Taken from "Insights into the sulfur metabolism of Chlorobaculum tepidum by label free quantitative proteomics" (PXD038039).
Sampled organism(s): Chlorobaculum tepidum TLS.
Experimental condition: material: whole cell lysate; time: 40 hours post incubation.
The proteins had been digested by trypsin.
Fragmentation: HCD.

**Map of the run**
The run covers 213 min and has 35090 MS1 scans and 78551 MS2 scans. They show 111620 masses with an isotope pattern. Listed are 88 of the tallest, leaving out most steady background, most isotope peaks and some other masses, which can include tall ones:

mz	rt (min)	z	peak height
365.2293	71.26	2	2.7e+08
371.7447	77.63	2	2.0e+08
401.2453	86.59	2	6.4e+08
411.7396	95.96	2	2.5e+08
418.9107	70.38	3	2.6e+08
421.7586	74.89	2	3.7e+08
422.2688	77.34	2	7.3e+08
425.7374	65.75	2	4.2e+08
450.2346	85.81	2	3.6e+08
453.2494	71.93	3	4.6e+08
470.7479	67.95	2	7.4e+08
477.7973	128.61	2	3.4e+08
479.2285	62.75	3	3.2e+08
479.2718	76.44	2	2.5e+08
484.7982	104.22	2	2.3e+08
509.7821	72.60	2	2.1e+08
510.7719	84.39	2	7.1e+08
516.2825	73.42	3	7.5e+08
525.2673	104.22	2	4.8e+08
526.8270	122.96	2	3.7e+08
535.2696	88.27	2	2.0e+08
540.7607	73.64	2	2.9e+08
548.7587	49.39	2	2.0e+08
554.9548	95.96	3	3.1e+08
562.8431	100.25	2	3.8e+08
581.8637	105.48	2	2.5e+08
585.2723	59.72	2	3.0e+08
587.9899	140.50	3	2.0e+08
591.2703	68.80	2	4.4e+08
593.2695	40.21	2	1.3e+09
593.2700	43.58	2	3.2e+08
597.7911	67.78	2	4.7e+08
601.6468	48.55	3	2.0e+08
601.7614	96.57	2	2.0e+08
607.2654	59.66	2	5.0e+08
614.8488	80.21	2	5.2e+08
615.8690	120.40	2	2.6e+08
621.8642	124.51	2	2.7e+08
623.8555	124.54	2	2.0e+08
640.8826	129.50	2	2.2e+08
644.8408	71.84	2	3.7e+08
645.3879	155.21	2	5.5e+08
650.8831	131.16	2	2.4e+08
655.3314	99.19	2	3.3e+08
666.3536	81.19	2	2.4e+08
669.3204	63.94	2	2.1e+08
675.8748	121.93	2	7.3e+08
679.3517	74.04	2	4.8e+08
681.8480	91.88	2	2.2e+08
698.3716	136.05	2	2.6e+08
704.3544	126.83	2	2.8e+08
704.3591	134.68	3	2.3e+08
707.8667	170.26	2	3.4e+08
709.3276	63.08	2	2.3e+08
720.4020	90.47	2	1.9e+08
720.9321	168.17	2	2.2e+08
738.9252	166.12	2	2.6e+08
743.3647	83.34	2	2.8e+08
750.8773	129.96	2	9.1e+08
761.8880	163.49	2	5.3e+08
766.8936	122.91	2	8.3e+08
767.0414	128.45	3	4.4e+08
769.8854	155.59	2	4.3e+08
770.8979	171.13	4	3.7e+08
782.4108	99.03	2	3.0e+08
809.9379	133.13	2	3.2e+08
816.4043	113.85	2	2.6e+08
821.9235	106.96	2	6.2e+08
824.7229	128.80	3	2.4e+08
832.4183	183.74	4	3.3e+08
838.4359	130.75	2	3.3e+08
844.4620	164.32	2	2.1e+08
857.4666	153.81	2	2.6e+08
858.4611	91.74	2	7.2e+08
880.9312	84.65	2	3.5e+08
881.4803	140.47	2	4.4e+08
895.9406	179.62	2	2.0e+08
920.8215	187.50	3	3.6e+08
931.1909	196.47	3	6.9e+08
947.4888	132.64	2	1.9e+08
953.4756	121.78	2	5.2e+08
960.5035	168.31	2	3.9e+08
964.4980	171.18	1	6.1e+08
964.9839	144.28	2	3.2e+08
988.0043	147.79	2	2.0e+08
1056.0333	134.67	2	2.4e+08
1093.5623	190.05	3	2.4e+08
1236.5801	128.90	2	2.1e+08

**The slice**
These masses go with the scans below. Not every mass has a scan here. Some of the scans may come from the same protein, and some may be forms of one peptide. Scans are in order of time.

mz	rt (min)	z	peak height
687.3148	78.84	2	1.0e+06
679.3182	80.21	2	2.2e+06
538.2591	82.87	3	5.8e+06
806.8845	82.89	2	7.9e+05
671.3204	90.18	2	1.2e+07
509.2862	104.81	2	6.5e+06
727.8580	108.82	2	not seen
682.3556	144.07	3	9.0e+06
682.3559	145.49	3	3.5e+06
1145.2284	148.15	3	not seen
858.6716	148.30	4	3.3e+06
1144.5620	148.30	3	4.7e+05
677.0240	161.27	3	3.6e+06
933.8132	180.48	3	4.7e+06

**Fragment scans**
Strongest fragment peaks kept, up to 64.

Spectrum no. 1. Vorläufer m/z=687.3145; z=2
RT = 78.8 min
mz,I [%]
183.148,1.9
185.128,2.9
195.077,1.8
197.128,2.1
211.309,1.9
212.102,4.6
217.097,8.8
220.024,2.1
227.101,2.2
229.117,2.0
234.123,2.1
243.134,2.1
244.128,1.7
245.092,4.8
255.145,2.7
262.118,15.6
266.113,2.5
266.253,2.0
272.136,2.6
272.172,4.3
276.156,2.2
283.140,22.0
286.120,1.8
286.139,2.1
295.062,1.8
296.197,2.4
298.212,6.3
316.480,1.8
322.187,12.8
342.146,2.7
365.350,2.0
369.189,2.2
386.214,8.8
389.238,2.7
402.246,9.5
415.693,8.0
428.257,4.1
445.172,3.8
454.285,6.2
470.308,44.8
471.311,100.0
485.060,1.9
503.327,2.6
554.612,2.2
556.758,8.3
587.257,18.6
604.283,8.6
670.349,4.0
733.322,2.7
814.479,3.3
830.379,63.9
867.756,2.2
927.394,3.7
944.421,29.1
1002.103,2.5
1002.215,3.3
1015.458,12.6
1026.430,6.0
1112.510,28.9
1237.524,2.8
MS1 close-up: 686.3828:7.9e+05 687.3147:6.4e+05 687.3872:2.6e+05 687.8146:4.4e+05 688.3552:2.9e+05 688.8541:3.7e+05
Top candidate: FNPANPEW(diox)PNR, 90%
Protein: Transketolase (tkt, Q8KBB9)
Ion assignments: 830.379 [y6+]; 944.421 [y7+]; 1112.510 [y9+]; 283.140 [int. NPA]; 587.257 [y4-NH3+]; 262.118 [b2+]; 1015.458 [y8+]; 386.214 [y3+]; 604.283 [y4+]; 556.758 [y9++]; 415.693 [y6++]; 245.092 [b2-NH3+]; 212.102 [int. NP]; 445.172 [int. PEW(diox)]; 927.394 [y7-NH3+]; 733.322 [y5+]; 342.146 [b3-NH3+]; 272.136 [y2-NH3+]; 369.189 [y3-NH3+]; 227.101 [int. PE]; 234.123 [a2+]

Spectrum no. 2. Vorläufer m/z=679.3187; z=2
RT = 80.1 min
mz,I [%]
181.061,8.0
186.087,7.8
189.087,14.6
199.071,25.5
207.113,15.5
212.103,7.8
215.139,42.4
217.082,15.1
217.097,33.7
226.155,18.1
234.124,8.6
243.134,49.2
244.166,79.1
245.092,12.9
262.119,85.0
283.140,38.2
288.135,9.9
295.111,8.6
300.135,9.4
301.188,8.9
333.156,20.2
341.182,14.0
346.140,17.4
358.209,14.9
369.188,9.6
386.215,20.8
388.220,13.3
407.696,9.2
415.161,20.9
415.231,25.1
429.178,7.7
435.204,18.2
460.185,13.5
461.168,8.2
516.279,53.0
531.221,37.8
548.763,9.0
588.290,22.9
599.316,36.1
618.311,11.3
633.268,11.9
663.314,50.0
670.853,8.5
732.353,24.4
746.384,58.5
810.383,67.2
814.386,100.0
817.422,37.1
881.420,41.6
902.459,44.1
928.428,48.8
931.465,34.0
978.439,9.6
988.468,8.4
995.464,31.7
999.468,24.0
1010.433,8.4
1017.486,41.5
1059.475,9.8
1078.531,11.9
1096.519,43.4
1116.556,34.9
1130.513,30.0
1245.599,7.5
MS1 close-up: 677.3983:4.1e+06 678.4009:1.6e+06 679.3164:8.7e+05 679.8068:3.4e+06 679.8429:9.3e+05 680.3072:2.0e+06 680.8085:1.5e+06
Compared with scan 1, this peptide measures about 15.99 Da lighter. Shared peaks include scan 1's b2+ and y3+. Moved by the same mass, divided by the ion's charge: that scan's y4+ to 588.290, y6+ to 814.386, y6++ to 407.696, y7+ to 928.428, y8+ to 999.468.
Top candidate: FNPANPEW(ox)PNR, 75%
Protein: Transketolase (tkt, Q8KBB9), if the peptide is right
Ion assignments: 814.386 [y6+]; 262.119 [b2+]; 928.428 [y7+]; 1096.519 [y9+]; 283.140 [int. NPA]; 999.468 [y8+]; 588.290 [y4+]; 386.215 [y3+]; 245.092 [b2-NH3+]; 369.188 [y3-NH3+]; 407.696 [y6++]; 548.763 [y9++]; 234.124 [a2+]; 429.178 [int. PEW(ox)]

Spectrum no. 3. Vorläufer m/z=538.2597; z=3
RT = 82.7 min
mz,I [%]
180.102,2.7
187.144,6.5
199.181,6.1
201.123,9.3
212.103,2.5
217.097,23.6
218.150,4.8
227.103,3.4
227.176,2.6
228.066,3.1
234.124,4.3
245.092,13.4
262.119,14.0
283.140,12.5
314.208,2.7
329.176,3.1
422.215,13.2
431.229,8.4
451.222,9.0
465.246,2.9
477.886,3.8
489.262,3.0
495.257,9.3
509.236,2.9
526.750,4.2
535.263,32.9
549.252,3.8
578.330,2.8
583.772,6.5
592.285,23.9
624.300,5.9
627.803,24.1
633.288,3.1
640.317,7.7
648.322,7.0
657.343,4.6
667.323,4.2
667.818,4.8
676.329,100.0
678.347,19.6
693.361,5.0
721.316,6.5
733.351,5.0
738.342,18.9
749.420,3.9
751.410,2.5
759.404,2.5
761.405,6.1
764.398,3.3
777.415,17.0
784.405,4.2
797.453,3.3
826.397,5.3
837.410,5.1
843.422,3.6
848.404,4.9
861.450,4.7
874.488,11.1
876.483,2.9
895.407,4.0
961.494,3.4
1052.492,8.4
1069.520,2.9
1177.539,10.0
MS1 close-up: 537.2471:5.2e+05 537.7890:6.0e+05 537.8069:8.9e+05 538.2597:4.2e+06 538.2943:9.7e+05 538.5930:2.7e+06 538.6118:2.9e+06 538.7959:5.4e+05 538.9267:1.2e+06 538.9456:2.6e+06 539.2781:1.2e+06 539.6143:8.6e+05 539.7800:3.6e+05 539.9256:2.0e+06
Against scan 1, the neutral mass is about 239.14 Da heavier. Shared peaks include scan 1's b2+. Shifted by that mass, divided by the ion's charge: scan 1's y4+ to 843.422 (y6+ here), y6+ to 1069.520 (y8+ here), y6++ to 535.263 (y8++ here), y9++ to 676.329 (y11++ here).
Top candidate: FNPANPEWPNRDR, 99%
Protein: Transketolase (tkt, Q8KBB9)
Ion assignments: 676.329 [y11++]; 535.263 [y8++]; 627.803 [y10++]; 592.285 [y9++]; 262.119 [b2+]; 245.092 [b2-NH3+]; 422.215 [y6++]; 283.140 [int. NPA]; 451.222 [y11+++]; 1052.492 [y8-NH3+]; 640.317 [y5-NH3+]; 583.772 [y9-NH3++]; 826.397 [y6-NH3+]; 733.351 [y12++]; 667.818 [y11-NH3++]; 657.343 [y5+]; 234.124 [a2+]; 526.750 [y8-NH3++]; 667.323 [y11-H2O++]; 843.422 [y6+]; 227.103 [int. PE]; 329.176 [y5++]; 509.236 [int. PANPE]; 1069.520 [y8+]; 212.103 [int. NP]
Probable co-eluting peptide: KLASYDVVNEGGYAK, charge 3, m/z 538.61; its peaks: 218.150 [y2+]; 495.257 [y5+]; 624.300 [y6+]; 678.347 [b6+]; 738.342 [y7+]; 777.415 [b7+]; 837.410 [y8+]; 876.483 [b8+]

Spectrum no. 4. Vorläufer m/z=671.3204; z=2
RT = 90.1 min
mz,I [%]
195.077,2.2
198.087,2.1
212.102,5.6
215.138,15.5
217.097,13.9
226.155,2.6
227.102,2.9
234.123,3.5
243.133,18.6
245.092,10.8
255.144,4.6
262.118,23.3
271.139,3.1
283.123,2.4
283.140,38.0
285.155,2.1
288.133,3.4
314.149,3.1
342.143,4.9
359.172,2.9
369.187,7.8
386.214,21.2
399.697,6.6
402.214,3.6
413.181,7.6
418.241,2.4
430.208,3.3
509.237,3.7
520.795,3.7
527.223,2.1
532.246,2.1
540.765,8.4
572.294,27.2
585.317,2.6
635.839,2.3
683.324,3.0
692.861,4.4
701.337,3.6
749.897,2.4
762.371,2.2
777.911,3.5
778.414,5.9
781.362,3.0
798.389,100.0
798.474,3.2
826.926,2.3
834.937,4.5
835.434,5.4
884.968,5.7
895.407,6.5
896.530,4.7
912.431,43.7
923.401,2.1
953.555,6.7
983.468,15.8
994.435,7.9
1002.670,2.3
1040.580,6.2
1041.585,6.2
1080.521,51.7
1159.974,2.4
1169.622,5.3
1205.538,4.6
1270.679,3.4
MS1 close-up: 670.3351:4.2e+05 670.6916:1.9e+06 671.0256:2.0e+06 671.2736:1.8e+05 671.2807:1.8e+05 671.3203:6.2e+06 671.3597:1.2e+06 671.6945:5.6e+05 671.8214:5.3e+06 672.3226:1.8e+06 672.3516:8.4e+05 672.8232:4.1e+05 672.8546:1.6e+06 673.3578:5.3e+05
Against scan 1, this peptide measures about 31.99 Da lighter. Shared peaks include scan 1's b2+ and y3+. Moved by the same mass, divided by the ion's charge: that scan's y4+ to 572.294, y5+ to 701.337, y6+ to 798.389, y6++ to 399.697, y7+ to 912.431.
Top candidate: FNPANPEWPNR, 99%
Protein: Transketolase (tkt, Q8KBB9)
Ion assignments: 798.389 [y6+]; 1080.521 [y9+]; 912.431 [y7+]; 283.140 [int. NPA]; 572.294 [y4+]; 262.118 [b2+]; 386.214 [y3+]; 983.468 [y8+]; 245.092 [b2-NH3+]; 540.765 [y9++]; 369.187 [y3-NH3+]; 413.181 [b4-NH3+]; 399.697 [y6++]; 895.407 [y7-NH3+]; 212.102 [int. NP]; 342.143 [b3-NH3+]; 509.237 [int. PANPE]; 402.214 [a4+]; 701.337 [y5+]; 234.123 [a2+]; 430.208 [b4+]; 683.324 [y5-H2O+]; 781.362 [y6-NH3+]; 359.172 [b3+]; 227.102 [int. PE]; 527.223 [b5-NH3+]; 532.246 [y9-NH3++]
Probable co-eluting peptide: IEVNGLNTESGPKGPVGVSR, charge 3, m/z 670.69; its peaks: 243.133 [b2+]; 418.241 [y4+]; 896.530 [y9+]; 953.555 [y10+]; 1040.580 [y11+]; 1169.622 [y12+]; 1270.679 [y13+]

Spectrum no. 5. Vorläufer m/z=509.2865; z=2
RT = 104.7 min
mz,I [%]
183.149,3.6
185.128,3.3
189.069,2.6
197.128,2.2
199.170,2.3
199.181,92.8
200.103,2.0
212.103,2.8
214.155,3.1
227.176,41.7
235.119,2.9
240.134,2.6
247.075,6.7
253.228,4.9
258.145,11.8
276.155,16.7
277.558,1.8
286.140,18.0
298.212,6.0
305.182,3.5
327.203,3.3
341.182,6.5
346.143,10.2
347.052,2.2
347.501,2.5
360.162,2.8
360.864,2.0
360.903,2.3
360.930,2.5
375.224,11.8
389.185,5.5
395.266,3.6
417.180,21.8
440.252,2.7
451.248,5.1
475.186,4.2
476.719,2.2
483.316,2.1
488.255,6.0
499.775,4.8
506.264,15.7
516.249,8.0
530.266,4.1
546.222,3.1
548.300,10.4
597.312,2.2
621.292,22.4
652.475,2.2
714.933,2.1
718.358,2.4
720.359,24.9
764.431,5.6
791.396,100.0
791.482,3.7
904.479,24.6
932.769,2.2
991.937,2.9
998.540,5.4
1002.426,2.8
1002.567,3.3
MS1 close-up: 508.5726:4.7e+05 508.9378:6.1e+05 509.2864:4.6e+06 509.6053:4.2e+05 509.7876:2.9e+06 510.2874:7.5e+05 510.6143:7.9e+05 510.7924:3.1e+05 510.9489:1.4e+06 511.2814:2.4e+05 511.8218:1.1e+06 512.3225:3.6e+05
Top candidate: LLAVDMVEK, 99%
Protein: Transketolase (tkt, Q8KBB9)
Ion assignments: 791.396 [y7+]; 199.181 [a2+]; 227.176 [b2+]; 720.359 [y6+]; 904.479 [y8+]; 621.292 [y5+]; 417.180 [int. AVDM]; 286.140 [int. AVD]; 276.155 [y2+]; 506.264 [y4+]; 258.145 [y2-H2O+]; 375.224 [y3+]; 346.143 [int. VDM]; 247.075 [int. DM]; 298.212 [b3+]; 488.255 [y4-H2O+]; 475.186 [int. DMVE]; 185.128 [int. LA]; 360.162 [int. MVE]

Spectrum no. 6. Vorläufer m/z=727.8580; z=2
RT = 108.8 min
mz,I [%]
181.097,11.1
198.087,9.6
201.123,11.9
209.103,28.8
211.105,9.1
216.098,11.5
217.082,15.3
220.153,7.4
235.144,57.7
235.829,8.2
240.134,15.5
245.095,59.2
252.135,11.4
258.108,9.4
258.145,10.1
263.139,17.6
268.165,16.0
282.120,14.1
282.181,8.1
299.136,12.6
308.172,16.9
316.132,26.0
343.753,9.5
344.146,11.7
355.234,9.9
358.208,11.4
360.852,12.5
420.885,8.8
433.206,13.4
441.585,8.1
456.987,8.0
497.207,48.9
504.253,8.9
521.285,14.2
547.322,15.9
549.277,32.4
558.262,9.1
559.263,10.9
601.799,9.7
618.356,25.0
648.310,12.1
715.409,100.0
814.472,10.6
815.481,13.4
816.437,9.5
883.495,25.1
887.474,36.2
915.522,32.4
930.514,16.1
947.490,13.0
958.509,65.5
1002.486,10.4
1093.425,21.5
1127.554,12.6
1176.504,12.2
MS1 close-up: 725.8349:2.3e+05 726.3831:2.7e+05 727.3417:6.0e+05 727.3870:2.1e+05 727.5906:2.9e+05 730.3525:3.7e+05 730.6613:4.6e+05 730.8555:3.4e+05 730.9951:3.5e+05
Top candidate: SGHPGLPLGAAPM(ox)AY, 90%
Protein: Transketolase (tkt, Q8KBB9)
Ion assignments: 958.509 [b11+]; 497.207 [y4+]; 887.474 [b10+]; 549.277 [b6+]; 316.132 [int. APM(ox)]; 930.514 [a11+]; 268.165 [int. PGL]; 240.134 [int. AAP]; 521.285 [a6+]; 282.120 [b3+]; 433.206 [y4-CH4SO+]; 601.799 [b13++]; 816.437 [b9+]

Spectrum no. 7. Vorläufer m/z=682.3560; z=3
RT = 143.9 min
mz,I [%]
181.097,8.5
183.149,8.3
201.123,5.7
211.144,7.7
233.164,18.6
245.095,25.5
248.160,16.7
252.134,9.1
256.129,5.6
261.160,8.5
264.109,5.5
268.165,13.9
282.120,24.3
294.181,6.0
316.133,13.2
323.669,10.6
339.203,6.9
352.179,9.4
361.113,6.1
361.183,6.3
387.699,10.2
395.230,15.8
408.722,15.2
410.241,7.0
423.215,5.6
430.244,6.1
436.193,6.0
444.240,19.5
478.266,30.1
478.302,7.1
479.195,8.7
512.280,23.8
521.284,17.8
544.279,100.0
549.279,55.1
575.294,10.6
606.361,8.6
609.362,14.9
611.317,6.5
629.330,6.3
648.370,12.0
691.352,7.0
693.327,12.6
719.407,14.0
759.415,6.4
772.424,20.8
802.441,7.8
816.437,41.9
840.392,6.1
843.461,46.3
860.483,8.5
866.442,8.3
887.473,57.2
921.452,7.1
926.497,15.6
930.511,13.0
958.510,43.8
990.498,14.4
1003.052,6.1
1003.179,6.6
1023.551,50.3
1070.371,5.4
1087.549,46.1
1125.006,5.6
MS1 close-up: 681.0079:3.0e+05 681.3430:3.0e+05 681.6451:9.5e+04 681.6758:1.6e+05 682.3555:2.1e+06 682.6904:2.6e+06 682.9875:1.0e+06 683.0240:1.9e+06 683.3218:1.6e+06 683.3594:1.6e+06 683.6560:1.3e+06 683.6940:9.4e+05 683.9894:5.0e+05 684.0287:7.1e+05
Compared with scan 6, the neutral mass is about 590.34 Da heavier. Shared peaks include scan 6's b3+, b6+, b9+, b10+ and b11+. Shifted by that mass: scan 6's y4+ to 1087.549 (y9+ here).
Top candidate: SGHPGLPLGAAPM(ox)AYTLFTK, 99%
Protein: Transketolase (tkt, Q8KBB9)
Ion assignments: 544.279 [y9++]; 887.473 [b10+]; 549.279 [b6+]; 1023.551 [y9-CH4SO+]; 843.461 [y7+]; 1087.549 [y9+]; 958.510 [b11+]; 816.437 [b9+]; 245.095 [int. PM(ox)]; 282.120 [b3+]; 512.280 [y9-CH4SO++]; 772.424 [y6+]; 444.240 [b10++]; 233.164 [int. LF-CO]; 521.284 [a6+]; 248.160 [y2+]; 395.230 [y3+]; 926.497 [y8-CH4SO+]; 408.722 [b9++]; 609.362 [y5+]; 990.498 [y8+]; 268.165 [int. PGL]; 316.133 [int. APM(ox)]; 930.511 [a11+]; 693.327 [int. PM(ox)AYTL]; 323.669 [b7++]; 479.195 [int. PM(ox)AY]; 261.160 [int. LF]; 183.149 [int. LP-CO]; 211.144 [int. LP]; 478.302 [int. PGLPL]; 410.241 [int. PLGAA]; 339.203 [int. PLGA]; 759.415 [b8+]; 436.193 [b5+]; 264.109 [b3-H2O+]

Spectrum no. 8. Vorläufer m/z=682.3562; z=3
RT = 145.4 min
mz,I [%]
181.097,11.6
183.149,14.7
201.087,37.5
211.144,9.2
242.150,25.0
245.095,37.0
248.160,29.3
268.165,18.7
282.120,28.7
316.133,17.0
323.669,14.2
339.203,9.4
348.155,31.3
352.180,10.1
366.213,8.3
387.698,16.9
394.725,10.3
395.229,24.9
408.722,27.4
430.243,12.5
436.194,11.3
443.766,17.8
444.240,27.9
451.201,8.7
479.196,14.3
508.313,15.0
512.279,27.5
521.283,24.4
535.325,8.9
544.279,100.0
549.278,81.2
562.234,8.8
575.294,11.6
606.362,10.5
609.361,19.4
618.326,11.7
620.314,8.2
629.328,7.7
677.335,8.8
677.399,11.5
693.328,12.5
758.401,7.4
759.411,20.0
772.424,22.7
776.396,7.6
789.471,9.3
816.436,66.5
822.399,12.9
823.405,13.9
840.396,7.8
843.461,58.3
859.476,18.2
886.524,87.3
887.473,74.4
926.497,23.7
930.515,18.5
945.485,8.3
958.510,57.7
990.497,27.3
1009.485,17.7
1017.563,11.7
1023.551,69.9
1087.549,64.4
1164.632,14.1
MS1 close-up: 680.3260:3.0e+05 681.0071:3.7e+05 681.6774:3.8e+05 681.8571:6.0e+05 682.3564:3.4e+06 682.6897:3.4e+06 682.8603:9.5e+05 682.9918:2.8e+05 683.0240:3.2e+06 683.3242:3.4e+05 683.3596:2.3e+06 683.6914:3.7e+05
The same precursor as scan 7, but 2 min later. The peaks in common include scan 7's y2+, y3+, y5+, y6+, y7+, y8+, y9+ and y9++.
Top candidate: SGHPGLPLGAAPM(ox)AYTLFTK, 99%
Protein: Transketolase (tkt, Q8KBB9)
Ion assignments: 544.279 [y9++]; 549.278 [b6+]; 887.473 [b10+]; 1023.551 [y9-CH4SO+]; 816.436 [b9+]; 1087.549 [y9+]; 843.461 [y7+]; 958.510 [b11+]; 245.095 [int. PM(ox)]; 248.160 [y2+]; 282.120 [b3+]; 444.240 [b10++]; 512.279 [y9-CH4SO++]; 408.722 [b9++]; 990.497 [y8+]; 242.150 [int. LGA]; 395.229 [y3+]; 521.283 [a6+]; 926.497 [y8-CH4SO+]; 772.424 [y6+]; 759.411 [b8+]; 609.361 [y5+]; 268.165 [int. PGL]; 930.515 [a11+]; 859.476 [a10+]; 316.133 [int. APM(ox)]; 508.313 [y4+]; 183.149 [int. LP-CO]; 323.669 [b7++]; 693.328 [int. PM(ox)AYTL]; 436.194 [b5+]; 339.203 [int. PLGA]; 211.144 [int. LP]; 535.325 [int. PGLPLG]
Probable co-eluting peptide: AEFMPSLVETLK, charge 2, m/z 682.86; its peaks: 201.087 [b2+]; 348.155 [b3+]; 479.196 [b4+]; 789.471 [y7+]; 886.524 [y8+]; 1017.563 [y9+]; 1164.632 [y10+]

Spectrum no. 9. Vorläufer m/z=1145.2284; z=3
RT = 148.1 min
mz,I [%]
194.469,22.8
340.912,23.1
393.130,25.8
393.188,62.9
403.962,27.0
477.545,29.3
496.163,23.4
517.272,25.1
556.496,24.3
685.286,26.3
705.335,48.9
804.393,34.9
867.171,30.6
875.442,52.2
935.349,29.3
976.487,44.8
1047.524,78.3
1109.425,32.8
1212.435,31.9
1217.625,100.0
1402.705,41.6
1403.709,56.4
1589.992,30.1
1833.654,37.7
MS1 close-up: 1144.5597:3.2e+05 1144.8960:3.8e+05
Top candidate: TPGHPEYGHTPGVETTTGPLGQGIATAVGMAAAER selected as M+2, 90%
Protein: Transketolase (tkt, Q8KBB9)
Ion assignments: 1217.625 [y13+]; 1047.524 [y11+]; 393.188 [b4+]; 1403.709 [y15+ M+1]; 875.442 [y9+]; 705.335 [y7+]; 976.487 [y10+]; 1402.705 [y15+]; 804.393 [y8+]; 517.272 [y5+]

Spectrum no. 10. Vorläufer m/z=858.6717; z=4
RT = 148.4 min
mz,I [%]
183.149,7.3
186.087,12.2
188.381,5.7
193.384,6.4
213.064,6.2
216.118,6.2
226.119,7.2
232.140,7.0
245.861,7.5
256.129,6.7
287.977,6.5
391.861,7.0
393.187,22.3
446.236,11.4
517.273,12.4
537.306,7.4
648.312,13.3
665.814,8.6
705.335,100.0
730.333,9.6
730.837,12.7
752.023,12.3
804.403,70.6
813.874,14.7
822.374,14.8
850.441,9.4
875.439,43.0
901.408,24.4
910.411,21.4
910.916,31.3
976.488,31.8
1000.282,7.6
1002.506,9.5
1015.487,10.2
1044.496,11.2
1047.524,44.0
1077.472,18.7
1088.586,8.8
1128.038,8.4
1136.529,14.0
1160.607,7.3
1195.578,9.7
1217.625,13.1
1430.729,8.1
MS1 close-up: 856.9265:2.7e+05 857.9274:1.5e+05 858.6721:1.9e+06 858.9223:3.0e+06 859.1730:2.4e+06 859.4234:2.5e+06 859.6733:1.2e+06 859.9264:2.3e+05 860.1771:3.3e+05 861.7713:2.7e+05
Top candidate: TPGHPEYGHTPGVETTTGPLGQGIATAVGMAAAER, 99%
Protein: Transketolase (tkt, Q8KBB9)
Ion assignments: 705.335 [y7+]; 804.403 [y8+]; 1047.524 [y11+]; 875.439 [y9+]; 976.488 [y10+]; 910.916 [b18++ M+1]; 901.408 [b18-H2O++]; 393.187 [b4+]; 910.411 [b18++]; 1077.472 [b10+]; 822.374 [b16-H2O++]; 1136.529 [b23++]; 648.312 [y6+]; 1217.625 [y13+]; 730.837 [b14++ M+1]; 517.273 [y5+]; 186.087 [int. GQ]; 446.236 [y4+]; 1015.487 [b20++]; 730.333 [b14++]; 665.814 [b13++]; 1160.607 [y12+]; 256.129 [b3+]

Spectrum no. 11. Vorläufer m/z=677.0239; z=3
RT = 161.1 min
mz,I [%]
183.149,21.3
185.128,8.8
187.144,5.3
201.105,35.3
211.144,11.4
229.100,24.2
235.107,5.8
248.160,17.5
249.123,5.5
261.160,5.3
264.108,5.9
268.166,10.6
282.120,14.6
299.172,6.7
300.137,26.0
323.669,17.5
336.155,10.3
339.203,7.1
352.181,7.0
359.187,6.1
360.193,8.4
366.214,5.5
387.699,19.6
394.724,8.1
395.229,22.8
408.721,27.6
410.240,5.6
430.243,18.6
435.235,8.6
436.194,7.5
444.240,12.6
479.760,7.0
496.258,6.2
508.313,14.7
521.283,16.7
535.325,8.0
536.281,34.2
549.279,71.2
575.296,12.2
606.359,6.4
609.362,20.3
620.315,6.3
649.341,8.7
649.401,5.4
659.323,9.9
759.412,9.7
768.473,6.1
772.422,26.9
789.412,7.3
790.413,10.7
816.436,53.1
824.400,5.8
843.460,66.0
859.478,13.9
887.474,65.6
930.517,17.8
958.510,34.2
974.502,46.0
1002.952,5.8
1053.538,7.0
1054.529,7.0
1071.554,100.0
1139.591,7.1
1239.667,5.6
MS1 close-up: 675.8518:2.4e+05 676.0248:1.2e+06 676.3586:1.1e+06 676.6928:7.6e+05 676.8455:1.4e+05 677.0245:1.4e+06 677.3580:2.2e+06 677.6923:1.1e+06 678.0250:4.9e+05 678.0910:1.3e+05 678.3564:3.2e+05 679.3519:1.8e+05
Relative to scan 7, the neutral mass is about 16.00 Da lighter. Recurring here: scan 7's b10+, b10++, b11+, y2+, y3+, y5+, y6+ and y7+. Moved by the same mass, divided by the ion's charge: scan 7's y8+ to 974.502, y9+ to 1071.554, y9++ to 536.281.
Top candidate: SGHPGLPLGAAPMAYTLFTK, 99%
Protein: Transketolase (tkt, Q8KBB9)
Ion assignments: 1071.554 [y9+]; 549.279 [b6+]; 843.460 [y7+]; 887.474 [b10+]; 816.436 [b9+]; 974.502 [y8+]; 201.105 [int. PM-CO]; 958.510 [b11+]; 536.281 [y9++]; 408.721 [b9++]; 772.422 [y6+]; 300.137 [int. APM]; 229.100 [int. PM]; 395.229 [y3+]; 183.149 [int. LP-CO]; 609.362 [y5+]; 930.517 [a11+]; 323.669 [b7++]; 248.160 [y2+]; 521.283 [a6+]; 508.313 [y4+]; 282.120 [b3+]; 859.478 [a10+]; 444.240 [b10++]; 211.144 [int. LP]; 268.166 [int. PGL]; 336.155 [int. AYT]; 759.412 [b8+]; 435.235 [b10-H2O++]; 535.325 [int. PGLPLG]; 436.194 [b5+]; 339.203 [int. PLGA]; 1054.529 [y9-NH3+]; 479.760 [b11++]; 1053.538 [y9-H2O+]; 620.315 [b14-H2O++]; 264.108 [b3-H2O+]; 235.107 [int. AY]; 410.240 [int. PLGAA]; 249.123 [int. FT]; 261.160 [int. LF]

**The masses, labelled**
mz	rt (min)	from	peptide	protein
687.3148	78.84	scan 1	FNPANPEW(diox)PNR	tkt
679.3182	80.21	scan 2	FNPANPEW(ox)PNR (uncertain)	tkt, if the peptide is right
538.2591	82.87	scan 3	FNPANPEWPNRDR	tkt
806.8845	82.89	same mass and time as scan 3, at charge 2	FNPANPEWPNRDR	tkt
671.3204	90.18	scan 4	FNPANPEWPNR	tkt
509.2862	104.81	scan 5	LLAVDMVEK	tkt
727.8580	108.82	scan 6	SGHPGLPLGAAPM(ox)AY	tkt
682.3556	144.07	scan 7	SGHPGLPLGAAPM(ox)AYTLFTK	tkt
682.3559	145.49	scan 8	SGHPGLPLGAAPM(ox)AYTLFTK	tkt
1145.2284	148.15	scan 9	TPGHPEYGHTPGVETTTGPLGQGIATAVGMAAAER selected as M+2	tkt
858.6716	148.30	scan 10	TPGHPEYGHTPGVETTTGPLGQGIATAVGMAAAER	tkt
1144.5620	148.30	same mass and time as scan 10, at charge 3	TPGHPEYGHTPGVETTTGPLGQGIATAVGMAAAER	tkt
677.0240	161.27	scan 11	SGHPGLPLGAAPMAYTLFTK	tkt
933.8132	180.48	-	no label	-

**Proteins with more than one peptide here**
- Scans 1, 3, 4, 5, 6, 7, 8, 9, 10 and 11: 6 peptides of Transketolase (tkt, Q8KBB9). These scans cover residues 34-42, 45-64, 68-80 and 118-152 of its 688 residues. Scan 2 may belong here too.